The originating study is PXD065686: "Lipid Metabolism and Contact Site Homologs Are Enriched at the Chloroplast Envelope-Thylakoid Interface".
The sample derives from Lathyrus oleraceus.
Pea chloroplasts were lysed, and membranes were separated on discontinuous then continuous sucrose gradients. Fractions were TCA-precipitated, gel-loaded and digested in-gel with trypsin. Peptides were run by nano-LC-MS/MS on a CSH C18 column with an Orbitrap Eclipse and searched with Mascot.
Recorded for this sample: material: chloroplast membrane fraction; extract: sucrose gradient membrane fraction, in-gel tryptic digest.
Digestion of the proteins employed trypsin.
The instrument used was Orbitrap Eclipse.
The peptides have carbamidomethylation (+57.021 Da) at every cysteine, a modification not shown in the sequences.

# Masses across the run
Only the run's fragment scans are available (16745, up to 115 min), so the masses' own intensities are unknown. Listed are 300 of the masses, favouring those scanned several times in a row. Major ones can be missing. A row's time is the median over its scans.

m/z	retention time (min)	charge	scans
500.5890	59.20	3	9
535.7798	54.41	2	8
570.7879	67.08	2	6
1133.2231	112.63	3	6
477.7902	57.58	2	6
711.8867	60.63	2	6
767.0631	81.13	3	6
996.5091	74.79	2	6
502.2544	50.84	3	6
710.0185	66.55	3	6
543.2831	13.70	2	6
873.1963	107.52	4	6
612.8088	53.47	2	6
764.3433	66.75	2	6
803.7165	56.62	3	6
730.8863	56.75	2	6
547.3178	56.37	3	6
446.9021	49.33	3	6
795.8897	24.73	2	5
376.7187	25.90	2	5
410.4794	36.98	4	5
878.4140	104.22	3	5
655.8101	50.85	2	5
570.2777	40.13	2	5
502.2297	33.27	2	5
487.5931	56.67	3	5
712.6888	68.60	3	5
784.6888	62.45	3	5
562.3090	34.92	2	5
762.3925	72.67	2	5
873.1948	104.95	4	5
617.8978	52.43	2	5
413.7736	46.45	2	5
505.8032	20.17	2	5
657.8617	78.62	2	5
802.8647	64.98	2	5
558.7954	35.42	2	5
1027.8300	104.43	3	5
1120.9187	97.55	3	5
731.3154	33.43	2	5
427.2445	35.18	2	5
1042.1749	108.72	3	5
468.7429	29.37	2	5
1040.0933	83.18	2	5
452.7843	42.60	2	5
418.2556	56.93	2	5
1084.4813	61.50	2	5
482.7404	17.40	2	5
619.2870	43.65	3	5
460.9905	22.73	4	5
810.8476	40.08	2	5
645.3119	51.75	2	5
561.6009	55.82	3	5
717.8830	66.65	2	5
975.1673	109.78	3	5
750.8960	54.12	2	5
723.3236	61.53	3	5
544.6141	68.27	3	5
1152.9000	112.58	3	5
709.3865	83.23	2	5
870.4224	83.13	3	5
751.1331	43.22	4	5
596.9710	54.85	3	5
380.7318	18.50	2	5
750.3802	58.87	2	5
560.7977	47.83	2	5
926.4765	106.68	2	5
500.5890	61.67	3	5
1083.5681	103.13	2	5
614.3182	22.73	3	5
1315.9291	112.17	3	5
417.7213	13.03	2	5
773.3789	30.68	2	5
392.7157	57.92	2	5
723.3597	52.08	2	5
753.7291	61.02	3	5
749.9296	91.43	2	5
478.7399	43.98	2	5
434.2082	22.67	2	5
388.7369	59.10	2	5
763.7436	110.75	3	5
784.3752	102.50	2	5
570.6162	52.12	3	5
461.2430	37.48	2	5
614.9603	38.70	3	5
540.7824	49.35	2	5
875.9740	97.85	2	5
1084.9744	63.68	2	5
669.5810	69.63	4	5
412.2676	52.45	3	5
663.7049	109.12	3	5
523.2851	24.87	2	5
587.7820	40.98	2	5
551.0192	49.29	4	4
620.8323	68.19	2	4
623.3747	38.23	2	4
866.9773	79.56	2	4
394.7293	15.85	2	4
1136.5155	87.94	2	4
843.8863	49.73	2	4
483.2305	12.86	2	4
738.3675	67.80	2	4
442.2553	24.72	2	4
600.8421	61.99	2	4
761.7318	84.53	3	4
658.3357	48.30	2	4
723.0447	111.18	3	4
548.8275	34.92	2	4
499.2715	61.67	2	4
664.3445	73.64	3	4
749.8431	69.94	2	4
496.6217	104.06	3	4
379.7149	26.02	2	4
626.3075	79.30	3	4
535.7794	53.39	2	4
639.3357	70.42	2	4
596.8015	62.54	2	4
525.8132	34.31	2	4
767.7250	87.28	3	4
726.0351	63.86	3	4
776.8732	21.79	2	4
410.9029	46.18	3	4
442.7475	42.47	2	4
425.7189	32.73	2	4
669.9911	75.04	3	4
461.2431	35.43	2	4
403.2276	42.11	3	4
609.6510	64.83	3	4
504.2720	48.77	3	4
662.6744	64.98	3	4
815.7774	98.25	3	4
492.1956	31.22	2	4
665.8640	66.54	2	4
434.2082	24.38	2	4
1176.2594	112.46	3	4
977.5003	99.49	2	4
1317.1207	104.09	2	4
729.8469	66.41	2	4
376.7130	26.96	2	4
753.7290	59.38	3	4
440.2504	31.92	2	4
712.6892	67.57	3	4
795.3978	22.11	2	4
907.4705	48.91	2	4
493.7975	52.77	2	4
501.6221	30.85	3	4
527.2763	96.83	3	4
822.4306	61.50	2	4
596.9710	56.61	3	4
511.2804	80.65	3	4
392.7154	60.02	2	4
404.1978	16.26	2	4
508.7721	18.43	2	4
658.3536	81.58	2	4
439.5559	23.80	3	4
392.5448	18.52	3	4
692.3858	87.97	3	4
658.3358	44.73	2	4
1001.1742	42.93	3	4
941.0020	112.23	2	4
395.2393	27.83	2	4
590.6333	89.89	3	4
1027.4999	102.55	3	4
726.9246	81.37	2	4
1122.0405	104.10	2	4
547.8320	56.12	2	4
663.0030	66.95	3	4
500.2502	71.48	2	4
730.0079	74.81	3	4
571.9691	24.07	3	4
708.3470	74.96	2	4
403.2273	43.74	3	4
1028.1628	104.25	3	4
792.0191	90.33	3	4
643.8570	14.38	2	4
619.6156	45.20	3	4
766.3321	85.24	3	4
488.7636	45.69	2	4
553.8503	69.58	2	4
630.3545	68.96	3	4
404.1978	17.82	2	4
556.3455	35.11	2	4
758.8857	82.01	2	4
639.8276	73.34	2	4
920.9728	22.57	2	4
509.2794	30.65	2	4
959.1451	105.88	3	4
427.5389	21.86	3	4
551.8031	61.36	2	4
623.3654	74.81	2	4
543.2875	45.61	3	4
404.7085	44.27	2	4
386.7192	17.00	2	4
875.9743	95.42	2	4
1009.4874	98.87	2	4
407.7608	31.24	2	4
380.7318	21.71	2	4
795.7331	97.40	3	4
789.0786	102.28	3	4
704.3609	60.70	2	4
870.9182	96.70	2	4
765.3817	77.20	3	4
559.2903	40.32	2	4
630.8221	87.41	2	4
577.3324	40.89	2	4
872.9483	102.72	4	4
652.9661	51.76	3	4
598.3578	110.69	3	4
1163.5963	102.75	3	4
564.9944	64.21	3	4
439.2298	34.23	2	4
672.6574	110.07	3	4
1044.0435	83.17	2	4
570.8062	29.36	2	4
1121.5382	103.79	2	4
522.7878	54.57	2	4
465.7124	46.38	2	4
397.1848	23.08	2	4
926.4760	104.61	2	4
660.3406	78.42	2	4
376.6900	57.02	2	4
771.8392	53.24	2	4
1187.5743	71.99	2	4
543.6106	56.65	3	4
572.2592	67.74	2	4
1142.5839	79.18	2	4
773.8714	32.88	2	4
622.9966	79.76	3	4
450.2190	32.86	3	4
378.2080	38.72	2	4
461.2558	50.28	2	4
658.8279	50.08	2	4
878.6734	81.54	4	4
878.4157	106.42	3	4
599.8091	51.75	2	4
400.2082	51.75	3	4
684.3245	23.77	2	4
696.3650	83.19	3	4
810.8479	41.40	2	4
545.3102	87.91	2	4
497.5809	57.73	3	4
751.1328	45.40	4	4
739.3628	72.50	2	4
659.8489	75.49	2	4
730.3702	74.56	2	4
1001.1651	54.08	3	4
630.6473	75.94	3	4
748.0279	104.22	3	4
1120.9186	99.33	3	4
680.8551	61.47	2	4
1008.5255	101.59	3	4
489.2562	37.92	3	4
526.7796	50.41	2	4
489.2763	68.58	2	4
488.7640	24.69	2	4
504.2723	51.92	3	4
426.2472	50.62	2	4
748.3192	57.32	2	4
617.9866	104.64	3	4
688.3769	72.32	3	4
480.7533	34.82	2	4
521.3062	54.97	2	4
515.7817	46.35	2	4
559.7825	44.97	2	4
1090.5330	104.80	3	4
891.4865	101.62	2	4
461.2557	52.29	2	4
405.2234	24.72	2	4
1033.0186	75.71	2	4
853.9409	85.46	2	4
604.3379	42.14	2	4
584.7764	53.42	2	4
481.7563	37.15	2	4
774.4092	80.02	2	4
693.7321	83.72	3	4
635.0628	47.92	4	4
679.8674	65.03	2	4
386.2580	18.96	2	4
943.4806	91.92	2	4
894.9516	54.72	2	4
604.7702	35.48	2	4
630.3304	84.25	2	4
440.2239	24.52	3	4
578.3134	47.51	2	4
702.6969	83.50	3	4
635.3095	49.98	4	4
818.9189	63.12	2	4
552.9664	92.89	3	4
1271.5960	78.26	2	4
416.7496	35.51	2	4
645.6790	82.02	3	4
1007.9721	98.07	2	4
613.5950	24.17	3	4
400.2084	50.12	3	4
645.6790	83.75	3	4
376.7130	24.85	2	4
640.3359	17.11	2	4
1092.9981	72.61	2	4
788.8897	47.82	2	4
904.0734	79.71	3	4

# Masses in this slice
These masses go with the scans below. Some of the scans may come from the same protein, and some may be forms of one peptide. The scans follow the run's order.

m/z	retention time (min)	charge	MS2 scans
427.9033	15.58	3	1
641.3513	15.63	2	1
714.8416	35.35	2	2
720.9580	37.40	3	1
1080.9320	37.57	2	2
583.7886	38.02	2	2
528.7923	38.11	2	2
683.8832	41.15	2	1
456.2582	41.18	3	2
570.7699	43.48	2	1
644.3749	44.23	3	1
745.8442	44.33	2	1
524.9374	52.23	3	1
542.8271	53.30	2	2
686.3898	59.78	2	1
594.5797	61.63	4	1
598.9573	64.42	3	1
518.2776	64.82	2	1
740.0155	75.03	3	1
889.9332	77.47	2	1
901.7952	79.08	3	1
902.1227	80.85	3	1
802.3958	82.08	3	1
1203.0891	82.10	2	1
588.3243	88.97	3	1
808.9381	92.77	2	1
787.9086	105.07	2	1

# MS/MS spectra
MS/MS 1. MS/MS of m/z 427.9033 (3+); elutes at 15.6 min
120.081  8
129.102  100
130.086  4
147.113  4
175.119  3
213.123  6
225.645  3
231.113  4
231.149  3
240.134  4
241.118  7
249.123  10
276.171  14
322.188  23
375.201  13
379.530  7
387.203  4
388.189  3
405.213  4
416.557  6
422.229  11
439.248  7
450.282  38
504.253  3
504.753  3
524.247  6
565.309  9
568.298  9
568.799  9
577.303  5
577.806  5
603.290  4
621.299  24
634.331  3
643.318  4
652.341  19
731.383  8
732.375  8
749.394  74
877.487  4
What each peak is:
  147.113 y1 +K
  450.282 y3 +FR
  225.645 y3 2+
  565.309 y4 +D
  652.341 y5 +S
  749.394 y6 +P
  375.201 y6 2+
  877.487 y7 +K
  439.248 y7 2+
  577.303 y9 2+ +EF
  405.213 b3 +KEF
  568.298 b9 2+
  129.102 y1-H2O
  130.086 y1-NH3
  634.331 y5-H2O
  731.383 y6-H2O
  240.134 b2-H2O
  241.118 b2-NH3
  387.203 b3-H2O
  388.189 b3-NH3
  422.229 parent-NH3 3+
  276.171 FK internal
  603.290 PSDFR internal
  120.081 immonium F
  568.799 b9 2+ M+1
  577.806 y9 2+ M+1
Leading candidate: KEFKPSDFRK
Match probability: 0.99
Not ruled out: none in contention

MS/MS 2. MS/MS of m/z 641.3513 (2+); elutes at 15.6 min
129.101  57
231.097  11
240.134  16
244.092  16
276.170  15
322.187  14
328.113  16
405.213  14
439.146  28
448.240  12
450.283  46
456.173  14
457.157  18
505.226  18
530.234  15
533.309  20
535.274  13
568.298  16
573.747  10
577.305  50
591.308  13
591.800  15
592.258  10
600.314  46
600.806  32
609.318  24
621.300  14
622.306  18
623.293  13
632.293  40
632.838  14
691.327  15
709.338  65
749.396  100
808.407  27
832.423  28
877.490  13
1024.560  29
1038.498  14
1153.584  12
Same neutral mass as scan 1, at another charge and at about the same time. The peaks in common include that scan's b3, b9 2+, y3, y6, y7 and y9 2+.
What each peak is:
  450.283 y3 +FRK
  749.396 y6 +PSD
  877.490 y7 +K
  1024.560 y8 +F
  577.305 y9 2+ +E
  405.213 b3 +KEF
  533.309 b4 +K
  832.423 b7 +PSD
  568.298 b9 2+ +FR
  129.101 y1-H2O
  240.134 b2-H2O
  632.838 parent-NH3 2+
Leading candidate: KEFKPSDFRK
Match probability: 0.99
Not ruled out: none in contention

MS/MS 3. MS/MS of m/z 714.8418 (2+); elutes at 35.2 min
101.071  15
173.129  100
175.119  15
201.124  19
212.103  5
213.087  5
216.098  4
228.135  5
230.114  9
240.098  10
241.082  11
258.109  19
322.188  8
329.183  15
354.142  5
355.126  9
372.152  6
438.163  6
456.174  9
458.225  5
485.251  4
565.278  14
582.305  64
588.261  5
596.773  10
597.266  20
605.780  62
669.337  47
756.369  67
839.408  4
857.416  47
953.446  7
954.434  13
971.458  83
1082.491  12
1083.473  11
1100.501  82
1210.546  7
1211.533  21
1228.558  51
What each peak is:
  175.119 y1 +R
  322.188 y2 +F
  485.251 y3 +Y
  582.305 y4 +P
  669.337 y5 +S
  756.369 y6 +S
  857.416 y7 +T
  971.458 y8 +N
  1100.501 y9 +E
  1228.558 y10 +Q
  201.124 b2 +TV
  329.183 b3 +Q
  458.225 b4 +E
  565.278 y4-NH3
  839.408 y7-H2O
  953.446 y8-H2O
  954.434 y8-NH3
  1082.491 y9-H2O
  1083.473 y9-NH3
  1210.546 y10-H2O
  1211.533 y10-NH3
  605.780 y10-H2O 2+
  173.129 a2
  216.098 NT internal
  228.135 VQ internal
  230.114 QE-CO internal
  240.098 QE-H2O internal
  258.109 QE internal
  354.142 QEN-H2O internal
  372.152 QEN internal
  101.071 immonium Q
Leading candidate: TVQENTSSPYFR
Match probability: 0.99
Not ruled out: none in contention

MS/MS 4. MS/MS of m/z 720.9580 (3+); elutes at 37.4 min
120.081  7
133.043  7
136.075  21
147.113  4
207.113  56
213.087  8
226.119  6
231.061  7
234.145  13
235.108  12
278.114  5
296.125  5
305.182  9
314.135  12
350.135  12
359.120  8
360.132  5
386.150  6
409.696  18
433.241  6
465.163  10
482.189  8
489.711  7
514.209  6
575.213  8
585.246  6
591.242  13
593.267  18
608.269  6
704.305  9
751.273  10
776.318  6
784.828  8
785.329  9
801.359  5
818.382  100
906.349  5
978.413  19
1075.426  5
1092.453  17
What each peak is:
  147.113 y1 +K
  234.145 y2 +S
  305.182 y3 +A
  433.241 y4 +Q
  593.267 y5 +C
  818.382 y7 +PQ
  409.696 y7 2+
  978.413 y8 +C
  489.711 y8 2+
  1092.453 y9 +N
  784.828 y13 2+
  235.108 b2 +SF
  350.135 b3 +D
  465.163 b4 +D
  906.349 b8
  704.305 y6-NH3
  801.359 y7-NH3
  1075.426 y9-NH3
  776.318 y13-NH3 2+
  575.213 b5-H2O
  207.113 a2
  213.087 PD internal
  226.119 QP internal
  231.061 DD internal
  278.114 YN internal
  296.125 PDT-H2O internal
  314.135 PDT internal
  359.120 DDQ internal
  360.132 CQA internal
  386.150 CPQ internal
  514.209 PQCQ internal
  585.246 PQCQA internal
  591.242 PDTYN internal
  751.273 PDTYNC internal
  120.081 immonium F
  133.043 immonium C(cam)
  136.075 immonium Y
  785.329 y13 2+ M+1
Leading candidate: SFDDQPDTYNCPQCQASK
Match probability: 0.99
Not ruled out: none in contention

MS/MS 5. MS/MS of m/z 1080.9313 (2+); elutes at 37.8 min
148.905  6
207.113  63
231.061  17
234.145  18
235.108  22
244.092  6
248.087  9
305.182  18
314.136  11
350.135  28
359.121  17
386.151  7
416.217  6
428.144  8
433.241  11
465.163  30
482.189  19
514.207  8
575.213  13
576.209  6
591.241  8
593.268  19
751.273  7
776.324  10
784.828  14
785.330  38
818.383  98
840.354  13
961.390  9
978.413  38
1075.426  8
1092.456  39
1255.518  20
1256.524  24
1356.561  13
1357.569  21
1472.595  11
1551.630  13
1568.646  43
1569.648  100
The same neutral mass as scan 4, at another charge and at about the same time. Recurring here: that scan's y2, y3, y4, y5, y7, y8, y9 and y13 2+.
What each peak is:
  234.145 y2 +SK
  305.182 y3 +A
  433.241 y4 +Q
  593.268 y5 +C
  818.383 y7 +PQ
  978.413 y8 +C
  1092.456 y9 +N
  1255.518 y10 +Y
  1356.561 y11 +T
  1568.646 y13 +PD
  784.828 y13 2+
  235.108 b2 +SF
  350.135 b3 +D
  465.163 b4 +D
  416.217 y4-NH3
  961.390 y8-NH3
  1075.426 y9-NH3
  1551.630 y13-NH3
  575.213 b5-H2O
  207.113 a2
  231.061 DD internal
  244.092 DQ internal
  314.136 PDT internal
  359.121 DDQ internal
  386.151 CPQ internal
  514.207 PQCQ internal
  591.241 PDTYN internal
  751.273 PDTYNC internal
  1256.524 y10 M+1
  1357.569 y11 M+1
Leading candidate: SFDDQPDTYNCPQCQASK
Match probability: 0.99
Not ruled out: none in contention

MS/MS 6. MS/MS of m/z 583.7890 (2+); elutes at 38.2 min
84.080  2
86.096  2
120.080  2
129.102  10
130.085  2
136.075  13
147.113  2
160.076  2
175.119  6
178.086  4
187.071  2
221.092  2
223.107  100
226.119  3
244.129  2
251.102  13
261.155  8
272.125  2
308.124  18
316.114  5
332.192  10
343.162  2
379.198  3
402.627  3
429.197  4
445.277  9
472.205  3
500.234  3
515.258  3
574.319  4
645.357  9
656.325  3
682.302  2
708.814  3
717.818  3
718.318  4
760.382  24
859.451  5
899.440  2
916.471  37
What each peak is:
  147.113 y1 +K
  261.155 y2 +N
  332.192 y3 +A
  445.277 y4 +L
  574.319 y5 +E
  645.357 y6 +A
  760.382 y7 +D
  859.451 y8 +V
  916.471 y9 +G
  251.102 b2 +SY
  308.124 b3 +G
  129.102 y1-H2O
  130.085 y1-NH3
  244.129 y2-NH3
  899.440 y9-NH3
  223.107 a2
  187.071 DA internal
  221.092 YG internal
  272.125 GVD internal
  316.114 DAE internal
  343.162 GVDA internal
  429.197 DAEL internal
  84.080 immonium K-NH3
  86.096 immonium L/I
  136.075 immonium Y
Leading candidate: SYGVDAELANK
Match probability: 0.99
Not ruled out: none in contention

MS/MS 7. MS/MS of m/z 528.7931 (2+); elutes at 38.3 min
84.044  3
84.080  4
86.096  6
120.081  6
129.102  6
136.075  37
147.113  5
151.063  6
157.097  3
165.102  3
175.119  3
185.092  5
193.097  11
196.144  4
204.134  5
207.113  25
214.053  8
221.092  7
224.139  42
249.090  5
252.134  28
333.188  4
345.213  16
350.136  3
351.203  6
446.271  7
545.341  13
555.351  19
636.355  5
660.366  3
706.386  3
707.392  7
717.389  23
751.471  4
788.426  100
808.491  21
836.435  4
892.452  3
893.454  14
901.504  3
What each peak is:
  147.113 y1 +K
  345.213 y3 +PT
  555.351 y5 +PL
  751.471 y7 +PV
  808.491 y8 +G
  249.090 b2 +TM[Oxidation]
  129.102 y1-H2O
  185.092 b2-CH4SO
  892.452 b9-H2O
  84.080 immonium K-NH3
  86.096 immonium L/I
Leading candidate: TM[Oxidation]GPVPLPTK
Match probability: 0.99
Not ruled out: none in contention

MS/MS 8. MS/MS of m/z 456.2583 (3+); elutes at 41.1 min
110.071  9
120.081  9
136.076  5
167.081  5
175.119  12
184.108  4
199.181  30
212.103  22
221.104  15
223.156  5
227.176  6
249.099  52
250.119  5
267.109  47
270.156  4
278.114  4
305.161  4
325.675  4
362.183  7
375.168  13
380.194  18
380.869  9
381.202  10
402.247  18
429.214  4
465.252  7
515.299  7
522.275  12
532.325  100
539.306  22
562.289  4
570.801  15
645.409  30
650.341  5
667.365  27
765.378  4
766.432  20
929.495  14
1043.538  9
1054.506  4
What each peak is:
  175.119 y1 +R
  402.247 y4 +GGL
  539.306 y5 +H
  270.156 y5 2+
  667.365 y6 +Q
  766.432 y7 +V
  929.495 y8 +Y
  465.252 y8 2+
  1043.538 y9 +N
  522.275 y9 2+
  570.801 y10 2+ +P
  380.869 y10 3+
  227.176 b2 +IL
  650.341 y6-NH3
  325.675 y6-NH3 2+
  562.289 y10-NH3 2+
  199.181 a2
  375.168 PNY internal
  110.071 immonium H
  136.076 immonium Y
  381.202 y10 3+ M+1
Leading candidate: ILPNYVQHGGLR
Match probability: 0.99
Not ruled out: none in contention

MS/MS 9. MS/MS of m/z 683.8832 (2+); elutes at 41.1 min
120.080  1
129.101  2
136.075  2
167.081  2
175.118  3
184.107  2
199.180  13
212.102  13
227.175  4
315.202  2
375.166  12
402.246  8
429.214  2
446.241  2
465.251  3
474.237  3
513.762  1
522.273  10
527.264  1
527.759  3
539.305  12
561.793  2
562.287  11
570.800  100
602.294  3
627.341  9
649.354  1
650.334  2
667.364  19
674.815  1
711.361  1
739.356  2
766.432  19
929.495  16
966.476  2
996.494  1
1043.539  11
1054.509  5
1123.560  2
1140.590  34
Same neutral mass as scan 8, at another charge and at about the same time. Shared peaks include scan 8's y5, y6, y7, y8, y8 2+, y9, y9 2+ and y10 2+.
What each peak is:
  175.118 y1 +R
  402.246 y4 +GGL
  539.305 y5 +H
  667.364 y6 +Q
  766.432 y7 +V
  929.495 y8 +Y
  465.251 y8 2+
  1043.539 y9 +N
  522.273 y9 2+
  1140.590 y10 +P
  570.800 y10 2+
  627.341 y11 2+ +L
  227.175 b2 +IL
  650.334 y6-NH3
  513.762 y9-NH3 2+
  1123.560 y10-NH3
  562.287 y10-NH3 2+
  199.180 a2
  184.107 PN-CO internal
  212.102 PN internal
  375.166 PNY internal
  474.237 PNYV internal
  602.294 PNYVQ internal
  739.356 PNYVQH internal
  136.075 immonium Y
Leading candidate: ILPNYVQHGGLR
Match probability: 0.99
Not ruled out: none in contention

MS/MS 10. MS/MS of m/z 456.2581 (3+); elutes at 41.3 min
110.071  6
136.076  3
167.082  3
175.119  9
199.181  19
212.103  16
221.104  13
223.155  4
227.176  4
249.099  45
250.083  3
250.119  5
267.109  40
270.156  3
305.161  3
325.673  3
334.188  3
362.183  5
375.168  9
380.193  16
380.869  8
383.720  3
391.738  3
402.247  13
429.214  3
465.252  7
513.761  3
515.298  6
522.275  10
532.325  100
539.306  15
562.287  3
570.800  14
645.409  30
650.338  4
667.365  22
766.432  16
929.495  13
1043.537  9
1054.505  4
Same precursor as scan 8 and at about the same time. The peaks in common include that scan's y6, y7, y8, y8 2+, y9, y9 2+, y10 2+ and y10 3+.
What each peak is:
  175.119 y1 +R
  402.247 y4 +GGL
  539.306 y5 +H
  270.156 y5 2+
  667.365 y6 +Q
  334.188 y6 2+
  766.432 y7 +V
  383.720 y7 2+
  929.495 y8 +Y
  465.252 y8 2+
  1043.537 y9 +N
  522.275 y9 2+
  570.800 y10 2+ +P
  380.869 y10 3+
  227.176 b2 +IL
  650.338 y6-NH3
  325.673 y6-NH3 2+
  513.761 y9-NH3 2+
  562.287 y10-NH3 2+
  199.181 a2
  375.168 PNY internal
  110.071 immonium H
  136.076 immonium Y
Leading candidate: ILPNYVQHGGLR
Match probability: 0.99
Not ruled out: none in contention

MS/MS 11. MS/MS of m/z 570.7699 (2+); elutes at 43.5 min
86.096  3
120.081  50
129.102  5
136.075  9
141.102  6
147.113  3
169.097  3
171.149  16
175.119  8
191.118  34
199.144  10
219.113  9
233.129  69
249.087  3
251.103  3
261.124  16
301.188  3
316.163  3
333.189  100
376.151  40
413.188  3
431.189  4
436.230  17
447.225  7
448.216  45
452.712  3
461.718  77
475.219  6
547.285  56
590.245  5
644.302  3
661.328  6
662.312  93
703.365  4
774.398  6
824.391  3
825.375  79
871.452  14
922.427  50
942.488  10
What each peak is:
  175.119 y1 +R
  333.189 y3 +TG
  448.216 y4 +N[Deamidated]
  547.285 y5 +V
  662.312 y6 +D
  825.375 y7 +Y
  413.188 y7 2+
  922.427 y8 +P
  461.718 y8 2+
  219.113 b2 +FA
  316.163 b3 +P
  431.189 y4-NH3
  644.302 y6-H2O
  452.712 y8-H2O 2+
  191.118 a2
  141.102 AP-CO internal
  169.097 AP internal
  233.129 PY-CO internal
  261.124 PY internal
  376.151 PYD internal
  475.219 PYDV internal
  590.245 PYDVN[Deamidated] internal
  120.081 immonium F
  136.075 immonium Y
Leading candidate: FAPYDVN[Deamidated]TGR
Match probability: 0.99
Not ruled out: none in contention

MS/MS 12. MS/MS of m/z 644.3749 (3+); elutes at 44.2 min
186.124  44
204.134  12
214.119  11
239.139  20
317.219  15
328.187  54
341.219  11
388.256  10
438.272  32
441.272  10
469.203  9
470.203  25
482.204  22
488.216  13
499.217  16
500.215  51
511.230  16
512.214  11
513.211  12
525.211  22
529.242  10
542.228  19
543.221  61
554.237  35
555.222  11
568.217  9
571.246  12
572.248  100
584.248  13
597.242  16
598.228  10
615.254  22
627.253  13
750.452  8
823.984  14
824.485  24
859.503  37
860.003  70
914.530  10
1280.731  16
What each peak is:
  341.219 y3 +PPK
  438.272 y4 +P
  750.452 y7 +PSK
  823.984 y16 2+
  859.503 y17 2+ +A
  214.119 b2 +NV
  186.124 a2
  824.485 y16 2+ M+1
  860.003 y17 2+ M+1
Leading candidate: NVAGSVGIIVRDPSKPPPK
Match probability: 0.90
Not ruled out: none in contention

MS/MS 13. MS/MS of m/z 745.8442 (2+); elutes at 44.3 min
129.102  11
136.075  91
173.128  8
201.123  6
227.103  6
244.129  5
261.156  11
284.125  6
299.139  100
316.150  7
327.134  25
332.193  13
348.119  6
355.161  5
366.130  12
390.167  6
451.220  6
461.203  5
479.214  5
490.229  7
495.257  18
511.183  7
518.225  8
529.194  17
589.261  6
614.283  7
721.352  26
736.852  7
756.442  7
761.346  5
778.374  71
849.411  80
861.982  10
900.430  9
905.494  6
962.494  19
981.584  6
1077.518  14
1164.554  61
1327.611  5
What each peak is:
  261.156 y2 +NK
  332.193 y3 +A
  495.257 y4 +Y
  721.352 y6 +PE
  778.374 y7 +G
  849.411 y8 +A
  962.494 y9 +I
  1077.518 y10 +D
  1164.554 y11 +S
  1327.611 y12 +Y
  327.134 b2 +YY
  529.194 b4 +SD
  129.102 y1-H2O
  244.129 y2-NH3
  761.346 y7-NH3
  511.183 b4-H2O
  299.139 a2
  227.103 PE internal
  284.125 GPE internal
  316.150 SDI internal
  348.119 YSD-H2O internal
  355.161 AGPE internal
  366.130 YSD internal
  390.167 PEY internal
  461.203 PEYA internal
  479.214 YSDI internal
  136.075 immonium Y
Leading candidate: YYSDIAGPEYANK
Match probability: 0.99
Not ruled out: none in contention

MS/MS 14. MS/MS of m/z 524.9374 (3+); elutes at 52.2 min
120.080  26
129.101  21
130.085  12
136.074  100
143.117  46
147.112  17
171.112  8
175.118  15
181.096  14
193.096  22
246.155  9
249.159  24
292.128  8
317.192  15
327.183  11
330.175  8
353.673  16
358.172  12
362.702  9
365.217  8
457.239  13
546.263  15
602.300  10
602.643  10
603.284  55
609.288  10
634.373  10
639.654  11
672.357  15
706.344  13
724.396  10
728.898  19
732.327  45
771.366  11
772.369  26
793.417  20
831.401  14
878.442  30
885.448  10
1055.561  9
What each peak is:
  175.118 y1 +R
  246.155 y2 +A
  317.192 y3 +A
  546.263 y6 +GGN[Deamidated]
  603.284 y7 +G
  732.327 y8 +E
  831.401 y9 +V
  358.172 b5
  457.239 b6 +V
  724.396 b9-H2O
  330.175 a5
Leading candidate: SGGGVVITAVEGGGN[Deamidated]AAR
Match probability: 0.95
Not ruled out: none in contention

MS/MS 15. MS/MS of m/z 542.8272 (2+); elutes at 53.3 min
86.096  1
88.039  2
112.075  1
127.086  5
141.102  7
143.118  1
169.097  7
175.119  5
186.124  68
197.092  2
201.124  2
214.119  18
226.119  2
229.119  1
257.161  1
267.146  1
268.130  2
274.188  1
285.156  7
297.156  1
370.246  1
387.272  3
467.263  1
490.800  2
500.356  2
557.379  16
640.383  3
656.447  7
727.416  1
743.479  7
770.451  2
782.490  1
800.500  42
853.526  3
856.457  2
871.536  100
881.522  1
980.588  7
What each peak is:
  175.119 y1 +R
  274.188 y2 +V
  387.272 y3 +I
  500.356 y4 +I
  557.379 y5 +G
  656.447 y6 +V
  743.479 y7 +S
  800.500 y8 +G
  871.536 y9 +A
  214.119 b2 +NV
  285.156 b3 +A
  370.246 y3-NH3
  782.490 y8-H2O
  853.526 y9-H2O
  197.092 b2-NH3
  267.146 b3-H2O
  268.130 b3-NH3
  186.124 a2
  257.161 a3
  86.096 immonium L/I
Leading candidate: NVAGSVGIIVR
Match probability: 0.99
Not ruled out: none in contention

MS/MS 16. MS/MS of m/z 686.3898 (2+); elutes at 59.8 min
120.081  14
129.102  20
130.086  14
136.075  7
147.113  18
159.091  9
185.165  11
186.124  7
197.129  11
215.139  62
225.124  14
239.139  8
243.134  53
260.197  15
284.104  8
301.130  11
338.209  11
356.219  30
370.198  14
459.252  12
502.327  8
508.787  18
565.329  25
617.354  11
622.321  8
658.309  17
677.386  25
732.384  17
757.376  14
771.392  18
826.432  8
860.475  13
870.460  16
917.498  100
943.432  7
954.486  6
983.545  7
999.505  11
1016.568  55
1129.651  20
What each peak is:
  147.113 y1 +K
  260.197 y2 +L
  502.327 y4 +EL
  617.354 y5 +D
  732.384 y6 +D
  860.475 y7 +K
  917.498 y8 +G
  459.252 y8 2+
  1016.568 y9 +V
  508.787 y9 2+
  1129.651 y10 +L
  565.329 y10 2+
  243.134 b2 +EL
  356.219 b3 +L
  870.460 b8
  999.505 b9 +E
  129.102 y1-H2O
  130.086 y1-NH3
  225.124 b2-H2O
  338.209 b3-H2O
  215.139 a2
  677.386 parent-H2O 2+
  186.124 GK internal
Leading candidate: ELLVGKDDELLK
Match probability: 0.99
Not ruled out: none in contention

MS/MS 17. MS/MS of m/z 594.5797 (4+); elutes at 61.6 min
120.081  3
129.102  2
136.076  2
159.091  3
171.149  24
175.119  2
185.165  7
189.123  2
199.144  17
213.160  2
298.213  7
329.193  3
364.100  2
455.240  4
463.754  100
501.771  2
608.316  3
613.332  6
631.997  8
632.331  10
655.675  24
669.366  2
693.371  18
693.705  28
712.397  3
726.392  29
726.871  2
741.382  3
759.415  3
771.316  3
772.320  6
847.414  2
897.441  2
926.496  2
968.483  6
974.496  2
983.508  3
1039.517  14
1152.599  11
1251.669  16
What each peak is:
  175.119 y1 +R
  329.193 y3 +PG
  926.496 y8
  463.754 y8 2+
  613.332 y11 2+ +ALD
  608.316 y16 3+
  631.997 y17 3+ +A
  655.675 y18 3+ +A
  693.371 y19 3+ +I
  726.392 y20 3+ +V
  759.415 y21 3+ +V
  199.144 b2 +VV
  298.213 b3 +V
  741.382 y6-NH3
  455.240 y8-NH3 2+
  974.496 y18-NH3 2+
  171.149 a2
  185.165 VI-CO internal
  213.160 VI internal
  632.331 y17 3+ M+1
  693.705 y19 3+ M+1
Leading candidate: VVVIAATNRPEALDPALCRPGR
Match probability: 0.90
Not ruled out: none in contention

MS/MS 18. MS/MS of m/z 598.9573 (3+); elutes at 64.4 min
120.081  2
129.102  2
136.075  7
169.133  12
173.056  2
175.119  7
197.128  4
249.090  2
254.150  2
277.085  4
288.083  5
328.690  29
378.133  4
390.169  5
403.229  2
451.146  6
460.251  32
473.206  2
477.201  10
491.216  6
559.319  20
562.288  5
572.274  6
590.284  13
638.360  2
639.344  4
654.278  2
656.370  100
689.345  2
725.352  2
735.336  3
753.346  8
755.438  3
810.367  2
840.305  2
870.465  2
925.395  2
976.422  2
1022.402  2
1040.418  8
What each peak is:
  175.119 y1 +R
  403.229 y3 +VE
  460.251 y4 +G
  559.319 y5 +V
  656.370 y6 +P
  328.690 y6 2+
  755.438 y7 +V
  870.465 y8 +D
  477.201 b4
  590.284 b5 +L
  753.346 b6 +Y
  810.367 b7 +G
  925.395 b8 +D
  1040.418 b9 +D
  638.360 y6-H2O
  639.344 y6-NH3
  572.274 b5-H2O
  689.345 b6-CH4SO
  735.336 b6-H2O
  976.422 b9-CH4SO
  1022.402 b9-H2O
  562.288 a5
  725.352 a6
  169.133 VP-CO internal
  173.056 GD internal
  197.128 VP internal
  249.090 TM[Oxidation] internal
  254.150 PVG internal
  277.085 M[Oxidation]E internal
  288.083 GDD internal
  378.133 TM[Oxidation]E internal
  390.169 M[Oxidation]EL internal
  451.146 YGDD internal
  491.216 TM[Oxidation]EL internal
  136.075 immonium Y
Leading candidate: VTM[Oxidation]ELYGDDVPVGVER
Match probability: 0.99
Not ruled out: none in contention

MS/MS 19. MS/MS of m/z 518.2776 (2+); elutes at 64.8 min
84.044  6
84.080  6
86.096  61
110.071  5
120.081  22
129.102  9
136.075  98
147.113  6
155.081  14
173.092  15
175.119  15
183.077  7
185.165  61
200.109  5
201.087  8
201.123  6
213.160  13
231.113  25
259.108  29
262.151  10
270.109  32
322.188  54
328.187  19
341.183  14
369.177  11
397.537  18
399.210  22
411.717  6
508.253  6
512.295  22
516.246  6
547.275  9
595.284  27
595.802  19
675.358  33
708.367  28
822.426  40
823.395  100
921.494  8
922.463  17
What each peak is:
  175.119 y1 +R
  322.188 y2 +F
  508.253 y4 +AD
  595.284 y5 +S
  708.367 y6 +L
  823.395 y7 +D
  922.463 y8 +V
  213.160 b2 +IV
  328.187 b3 +D
  185.165 a2
  201.123 LS internal
  86.096 immonium L/I
  120.081 immonium F
Leading candidate: IVDLSADFR
Match probability: 0.99
Not ruled out: none in contention

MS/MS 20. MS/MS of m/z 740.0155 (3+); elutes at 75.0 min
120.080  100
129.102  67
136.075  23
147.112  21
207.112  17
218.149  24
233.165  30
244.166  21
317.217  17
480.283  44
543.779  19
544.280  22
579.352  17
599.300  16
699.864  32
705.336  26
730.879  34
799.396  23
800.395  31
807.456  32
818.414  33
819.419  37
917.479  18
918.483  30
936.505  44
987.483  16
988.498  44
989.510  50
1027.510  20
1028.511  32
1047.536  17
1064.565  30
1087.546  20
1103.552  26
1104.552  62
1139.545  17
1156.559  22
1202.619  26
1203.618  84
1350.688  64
What each peak is:
  147.112 y1 +K
  218.149 y2 +A
  317.217 y3 +V
  480.283 y4 +Y
  579.352 y5 +V
  807.456 y7 +DL
  936.505 y8 +E
  1064.565 y9 +Q
  129.102 y1-H2O
  918.483 y8-H2O
  1047.536 y9-NH3
  120.080 immonium F
  136.075 immonium Y
Leading candidate: NGEQNSTTSSFQEDLVYVAK selected as M+1
Match probability: 0.90
Not ruled out: none in contention

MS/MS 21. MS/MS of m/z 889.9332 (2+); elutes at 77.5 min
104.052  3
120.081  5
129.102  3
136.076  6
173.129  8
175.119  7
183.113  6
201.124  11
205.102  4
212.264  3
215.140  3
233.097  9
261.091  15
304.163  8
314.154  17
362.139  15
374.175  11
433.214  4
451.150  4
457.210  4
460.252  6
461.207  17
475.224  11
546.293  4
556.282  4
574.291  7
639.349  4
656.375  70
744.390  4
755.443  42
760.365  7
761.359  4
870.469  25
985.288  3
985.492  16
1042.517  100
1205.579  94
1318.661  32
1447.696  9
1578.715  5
Compared with scan 18, this peptide measures about 16.00 Da lighter. Recurring here: that scan's y1, y4, y6, y7 and y8. Shifted by that mass: that scan's b4 to 461.207, b5 to 574.291.
What each peak is:
  175.119 y1 +R
  304.163 y2 +E
  460.252 y4 +GV
  656.375 y6 +PV
  755.443 y7 +V
  870.469 y8 +D
  985.492 y9 +D
  1042.517 y10 +G
  1205.579 y11 +Y
  1318.661 y12 +L
  1447.696 y13 +E
  201.124 b2 +VT
  461.207 b4 +ME
  574.291 b5 +L
  639.349 y6-NH3
  183.113 b2-H2O
  314.154 b3-H2O
  556.282 b5-H2O
  173.129 a2
  433.214 a4
  546.293 a5
  205.102 TM-CO internal
  233.097 TM internal
  261.091 ME internal
  362.139 TME internal
  374.175 MEL internal
  475.224 TMEL internal
  104.052 immonium M
  136.076 immonium Y
Leading candidate: VTMELYGDDVPVGVER
Match probability: 0.99
Not ruled out: none in contention

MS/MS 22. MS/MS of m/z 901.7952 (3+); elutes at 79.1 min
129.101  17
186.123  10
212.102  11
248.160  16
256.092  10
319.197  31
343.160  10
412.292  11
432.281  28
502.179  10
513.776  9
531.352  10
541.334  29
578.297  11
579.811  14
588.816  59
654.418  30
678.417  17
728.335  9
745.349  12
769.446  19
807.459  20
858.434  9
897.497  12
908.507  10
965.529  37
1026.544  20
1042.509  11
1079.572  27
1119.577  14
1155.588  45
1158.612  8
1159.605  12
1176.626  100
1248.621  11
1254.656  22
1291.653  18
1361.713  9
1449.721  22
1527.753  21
What each peak is:
  248.160 y2 +TK
  319.197 y3 +A
  432.281 y4 +I
  531.352 y5 +V
  678.417 y6 +F
  807.459 y7 +E
  908.507 y8 +T
  965.529 y9 +G
  1079.572 y10 +N
  1176.626 y11 +P
  588.816 y11 2+
  1291.653 y12 +D
  1449.721 y14 +GT
  412.292 b4
  541.334 b5 +E
  654.418 b6 +I
  769.446 b7 +D
  897.497 b8 +Q
  1026.544 b9 +E
  513.776 b9 2+
  1155.588 b10 +E
  578.297 b10 2+
  1254.656 b11 +V
  1527.753 b14 +GTD
  129.101 y1-H2O
  1158.612 y11-H2O
  1159.605 y11-NH3
  579.811 y11-H2O 2+
  186.123 GK internal
  212.102 PN internal
  502.179 DQEE internal
Leading candidate: LGKLEIDQEEVGTDPNGTEFVIATK
Match probability: 0.99
Not ruled out: none in contention

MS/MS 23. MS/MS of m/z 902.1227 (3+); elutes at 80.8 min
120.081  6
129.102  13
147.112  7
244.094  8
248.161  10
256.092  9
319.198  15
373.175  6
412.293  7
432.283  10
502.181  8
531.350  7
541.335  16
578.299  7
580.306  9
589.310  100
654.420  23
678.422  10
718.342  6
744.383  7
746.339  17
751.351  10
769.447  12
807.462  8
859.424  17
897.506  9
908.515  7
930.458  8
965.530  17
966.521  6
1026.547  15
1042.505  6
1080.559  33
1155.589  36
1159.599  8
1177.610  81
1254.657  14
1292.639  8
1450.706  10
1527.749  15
Compared with scan 22, the neutral mass is about 0.98 Da heavier. Shared peaks include that scan's y2, y3, y4, y5, y6, y7, y8 and y9. Moved by the same mass, divided by the ion's charge: that scan's y10 to 1080.559, y11 to 1177.610, y11 2+ to 589.310, y12 to 1292.639, y14 to 1450.706.
What each peak is:
  147.112 y1 +K
  248.161 y2 +T
  319.198 y3 +A
  432.283 y4 +I
  531.350 y5 +V
  678.422 y6 +F
  807.462 y7 +E
  908.515 y8 +T
  965.530 y9 +G
  1080.559 y10 +N[Deamidated]
  1177.610 y11 +P
  589.310 y11 2+
  1292.639 y12 +D
  1450.706 y14 +GT
  412.293 b4
  541.335 b5 +E
  654.420 b6 +I
  769.447 b7 +D
  897.506 b8 +Q
  1026.547 b9 +E
  1155.589 b10 +E
  578.299 b10 2+
  1254.657 b11 +V
  1527.749 b14 +GTD
  129.102 y1-H2O
  1159.599 y11-H2O
  580.306 y11-H2O 2+
  244.094 DQ internal
  373.175 VGTD internal
  502.181 DQEE internal
  120.081 immonium F
Leading candidate: LGKLEIDQEEVGTDPN[Deamidated]GTEFVIATK
Match probability: 0.98
Not ruled out: none in contention

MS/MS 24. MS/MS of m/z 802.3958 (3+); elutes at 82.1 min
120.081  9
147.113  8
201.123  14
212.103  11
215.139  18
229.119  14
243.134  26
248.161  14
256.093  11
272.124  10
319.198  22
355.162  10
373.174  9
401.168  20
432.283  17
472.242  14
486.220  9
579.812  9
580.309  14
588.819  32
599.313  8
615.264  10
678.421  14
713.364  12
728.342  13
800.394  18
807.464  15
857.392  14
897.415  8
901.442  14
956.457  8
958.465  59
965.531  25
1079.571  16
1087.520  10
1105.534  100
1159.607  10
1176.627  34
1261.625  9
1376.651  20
Against scan 22, this peptide measures about 298.20 Da lighter. Shared peaks include that scan's y3, y4, y6, y7, y9, y10, y11 and y11 2+. Moved by the same mass: scan 22's b5 to 243.134 (b2 here), b8 to 599.313 (b5 here), b9 to 728.342 (b6 here), b10 to 857.392 (b7 here), b11 to 956.457 (b8 here).
What each peak is:
  147.113 y1 +K
  248.161 y2 +T
  319.198 y3 +A
  432.283 y4 +I
  678.421 y6 +FV
  807.464 y7 +E
  965.531 y9 +GT
  1079.571 y10 +N
  1176.627 y11 +P
  588.819 y11 2+
  243.134 b2 +LE
  599.313 b5 +IDQ
  728.342 b6 +E
  857.392 b7 +E
  956.457 b8 +V
  1159.607 y11-NH3
  579.812 y11-H2O 2+
  580.309 y11-NH3 2+
  215.139 a2
  212.103 PN internal
  373.174 VGTD internal
  486.220 EIDQ internal
  120.081 immonium F
Leading candidate: LEIDQEEVGTDPNGTEFVIATK
Match probability: 0.99
Not ruled out: none in contention
Probably mixed in: VEDGVFGTSGGFGFTK, charge 2, m/z 802.88; its peaks: b2 229.119, b4 401.168, y7 713.364, y8 800.394, y9 901.442, y10 958.465, y11 1105.534, y13 1261.625, y14 1376.651

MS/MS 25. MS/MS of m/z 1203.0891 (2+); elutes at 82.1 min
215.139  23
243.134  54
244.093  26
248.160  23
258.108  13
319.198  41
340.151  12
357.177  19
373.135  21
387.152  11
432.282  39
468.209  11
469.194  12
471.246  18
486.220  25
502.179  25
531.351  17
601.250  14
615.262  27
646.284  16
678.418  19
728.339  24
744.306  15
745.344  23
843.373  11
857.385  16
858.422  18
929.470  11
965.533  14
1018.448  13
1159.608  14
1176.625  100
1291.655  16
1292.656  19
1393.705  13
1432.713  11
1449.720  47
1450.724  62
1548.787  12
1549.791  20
The same neutral mass as scan 24, at another charge and at about the same time. Shared peaks include scan 24's b6, b7, y2, y3, y4, y6, y9 and y11.
What each peak is:
  248.160 y2 +TK
  319.198 y3 +A
  432.282 y4 +I
  531.351 y5 +V
  678.418 y6 +F
  965.533 y9 +GTE
  1176.625 y11 +PN
  1291.655 y12 +D
  1449.720 y14 +GT
  1548.787 y15 +V
  243.134 b2 +LE
  471.246 b4 +ID
  728.339 b6 +QE
  857.385 b7 +E
  1159.608 y11-NH3
  215.139 a2
  244.093 DQ internal
  258.108 QE internal
  357.177 IDQ internal
  373.135 DQE internal
  387.152 QEE internal
  486.220 EIDQ internal
  502.179 DQEE internal
  646.284 PNGTEF internal
  1292.656 y12 M+1
  1450.724 y14 M+1
  1549.791 y15 M+1
Leading candidate: LEIDQEEVGTDPNGTEFVIATK
Match probability: 0.99
Not ruled out: none in contention

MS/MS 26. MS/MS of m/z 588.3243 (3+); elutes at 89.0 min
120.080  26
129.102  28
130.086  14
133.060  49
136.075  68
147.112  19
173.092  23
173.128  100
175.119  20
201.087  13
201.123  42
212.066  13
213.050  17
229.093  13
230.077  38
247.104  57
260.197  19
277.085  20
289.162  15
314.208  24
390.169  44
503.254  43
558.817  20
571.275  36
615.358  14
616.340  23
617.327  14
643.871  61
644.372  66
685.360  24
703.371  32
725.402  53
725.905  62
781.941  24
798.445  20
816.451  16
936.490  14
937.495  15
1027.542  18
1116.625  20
What each peak is:
  147.112 y1 +K
  260.197 y2 +I
  1116.625 y9
  558.817 y9 2+
  615.358 y10 2+ +L
  643.871 y11 2+ +G
  725.402 y12 2+ +Y
  781.941 y13 2+ +I
  201.087 b2 +EA
  129.102 y1-H2O
  130.086 y1-NH3
  173.092 a2
  136.075 immonium Y
  644.372 y11 2+ M+1
  725.905 y12 2+ M+1
Leading candidate: EAIYGLTEVLREEIK
Match probability: 0.99
Not ruled out: none in contention

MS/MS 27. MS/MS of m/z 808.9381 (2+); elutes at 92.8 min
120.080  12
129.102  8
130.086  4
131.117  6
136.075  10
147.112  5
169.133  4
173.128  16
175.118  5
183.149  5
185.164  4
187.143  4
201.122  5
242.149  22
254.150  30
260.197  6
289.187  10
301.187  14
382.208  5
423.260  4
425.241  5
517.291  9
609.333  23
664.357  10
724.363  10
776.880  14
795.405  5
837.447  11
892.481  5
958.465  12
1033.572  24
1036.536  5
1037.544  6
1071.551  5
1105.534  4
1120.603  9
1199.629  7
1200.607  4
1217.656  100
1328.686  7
What each peak is:
  147.112 y1 +K
  260.197 y2 +L
  423.260 y3 +Y
  609.333 y4 +W
  724.363 y5 +D
  837.447 y6 +L
  1033.572 y8 +PV
  517.291 y8 2+
  1120.603 y9 +S
  1217.656 y10 +P
  129.102 y1-H2O
  130.086 y1-NH3
  1328.686 y11-NH3
  664.357 y11-H2O 2+
  254.150 b3-H2O
  382.208 b4-H2O
  242.149 LQ internal
  425.241 PVLD internal
  136.075 immonium Y
Leading candidate: GTLQPSPVLDWYLK
Match probability: 0.99
Not ruled out: none in contention

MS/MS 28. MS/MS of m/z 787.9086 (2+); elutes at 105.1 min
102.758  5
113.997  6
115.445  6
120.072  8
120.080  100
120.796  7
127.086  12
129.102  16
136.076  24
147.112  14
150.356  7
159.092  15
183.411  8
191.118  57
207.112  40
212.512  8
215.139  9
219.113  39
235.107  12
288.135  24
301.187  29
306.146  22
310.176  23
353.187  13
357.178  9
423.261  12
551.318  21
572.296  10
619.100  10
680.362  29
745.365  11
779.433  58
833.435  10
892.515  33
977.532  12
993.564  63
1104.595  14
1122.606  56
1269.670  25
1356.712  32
What each peak is:
  147.112 y1 +K
  310.176 y2 +Y
  423.261 y3 +I
  551.318 y4 +Q
  680.362 y5 +E
  779.433 y6 +V
  892.515 y7 +I
  993.564 y8 +T
  1122.606 y9 +E
  1269.670 y10 +F
  1356.712 y11 +S
  219.113 b2 +FA
  306.146 b3 +S
  129.102 y1-H2O
  1104.595 y9-H2O
  288.135 b3-H2O
  191.118 a2
  207.112 SF-CO internal
  215.139 TI internal
  235.107 SF internal
  357.178 VEQ internal
  120.080 immonium F
  136.076 immonium Y
Leading candidate: FASFETIVEQIYK
Match probability: 0.99
Not ruled out: none in contention

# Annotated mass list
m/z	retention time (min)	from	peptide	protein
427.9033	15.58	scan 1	KEFKPSDFRK	Large ribosomal subunit protein uL29c (A0A9D4ZW27)
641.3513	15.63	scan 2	KEFKPSDFRK	Large ribosomal subunit protein uL29c (A0A9D4ZW27)
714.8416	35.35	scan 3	TVQENTSSPYFR	PPIase cyclophilin-type domain-containing protein (A0A9D4XD10)
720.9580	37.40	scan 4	SFDDQPDTYNCPQCQASK	Rubredoxin family protein (A0A9D4YKM3)
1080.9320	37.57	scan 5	SFDDQPDTYNCPQCQASK	Rubredoxin family protein (A0A9D4YKM3)
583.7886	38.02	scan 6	SYGVDAELANK	PPIase cyclophilin-type domain-containing protein (A0A9D4XD10)
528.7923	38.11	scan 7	TM[Oxidation]GPVPLPTK	Ribosomal 40S subunit protein S10A (A0A9D4WV44)
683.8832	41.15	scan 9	ILPNYVQHGGLR	PPIase cyclophilin-type domain-containing protein (A0A9D4XD10)
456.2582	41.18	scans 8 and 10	ILPNYVQHGGLR	PPIase cyclophilin-type domain-containing protein (A0A9D4XD10)
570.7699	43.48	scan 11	FAPYDVN[Deamidated]TGR	Rubredoxin family protein (A0A9D4YKM3)
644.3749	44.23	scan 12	NVAGSVGIIVRDPSKPPPK	PPIase cyclophilin-type domain-containing protein (A0A9D4XD10)
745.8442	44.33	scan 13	YYSDIAGPEYANK	Mitochondrial phosphate carrier protein 3 (A0A9D5AZK3)
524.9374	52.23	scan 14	SGGGVVITAVEGGGN[Deamidated]AAR	Rubredoxin family protein (A0A9D4YKM3)
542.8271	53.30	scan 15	NVAGSVGIIVR	PPIase cyclophilin-type domain-containing protein (A0A9D4XD10)
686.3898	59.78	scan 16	ELLVGKDDELLK	NAD(P)-binding domain-containing protein (A0A9D4Y402)
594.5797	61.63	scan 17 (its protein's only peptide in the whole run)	VVVIAATNRPEALDPALCRPGR	Inactive ATP-dependent zinc metalloprotease FTSHI 3 (A0A9D5BFE7) (rests on one peptide)
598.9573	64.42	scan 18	VTM[Oxidation]ELYGDDVPVGVER	PPIase cyclophilin-type domain-containing protein (A0A9D4XD10)
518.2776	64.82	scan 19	IVDLSADFR	Probable N-acetyl-gamma-glutamyl-phosphate reductase, chloroplastic (A0A9D5A921)
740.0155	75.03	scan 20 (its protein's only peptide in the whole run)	NGEQNSTTSSFQEDLVYVAK selected as M+1	Uncharacterized protein (A0A9D4X3P4) (rests on one peptide)
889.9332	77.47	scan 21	VTMELYGDDVPVGVER	PPIase cyclophilin-type domain-containing protein (A0A9D4XD10)
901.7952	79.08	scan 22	LGKLEIDQEEVGTDPNGTEFVIATK	PPIase cyclophilin-type domain-containing protein (A0A9D4XD10)
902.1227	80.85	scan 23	LGKLEIDQEEVGTDPN[Deamidated]GTEFVIATK	PPIase cyclophilin-type domain-containing protein (A0A9D4XD10)
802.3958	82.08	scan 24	LEIDQEEVGTDPNGTEFVIATK	PPIase cyclophilin-type domain-containing protein (A0A9D4XD10)
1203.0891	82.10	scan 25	LEIDQEEVGTDPNGTEFVIATK	PPIase cyclophilin-type domain-containing protein (A0A9D4XD10)
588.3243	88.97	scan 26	EAIYGLTEVLREEIK	Probable N-acetyl-gamma-glutamyl-phosphate reductase, chloroplastic (A0A9D5A921)
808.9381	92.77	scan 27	GTLQPSPVLDWYLK	GPI inositol-deacylase (A0A9D4WHG6)
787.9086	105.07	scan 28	FASFETIVEQIYK	Mitochondrial phosphate carrier protein 3 (A0A9D5AZK3)

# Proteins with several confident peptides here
- Scans 3, 6, 8, 9, 10, 12, 15, 18, 21, 22, 23, 24 and 25: 8 peptides of PPIase cyclophilin-type domain-containing protein (KIW84_041491, A0A9D4XD10). These scans cover residues 114-129, 150-172, 198-216, 223-247 and 277-288 of its 321 residues.
- Scans 4, 5, 11 and 14: 3 peptides of Rubredoxin family protein (KIW84_025499, A0A9D4YKM3). These scans cover residues 94-111, 203-220 and 223-232 of its 264 residues.
- Scans 13 and 28: 2 peptides of Mitochondrial phosphate carrier protein 3 (KIW84_033143, A0A9D5AZK3). These scans cover residues 154-166 and 242-254 of its 365 residues.
- Scans 19 and 26: 2 peptides of Probable N-acetyl-gamma-glutamyl-phosphate reductase, chloroplastic (KIW84_063014, A0A9D5A921). These scans cover residues 162-170 and 193-207 of its 413 residues.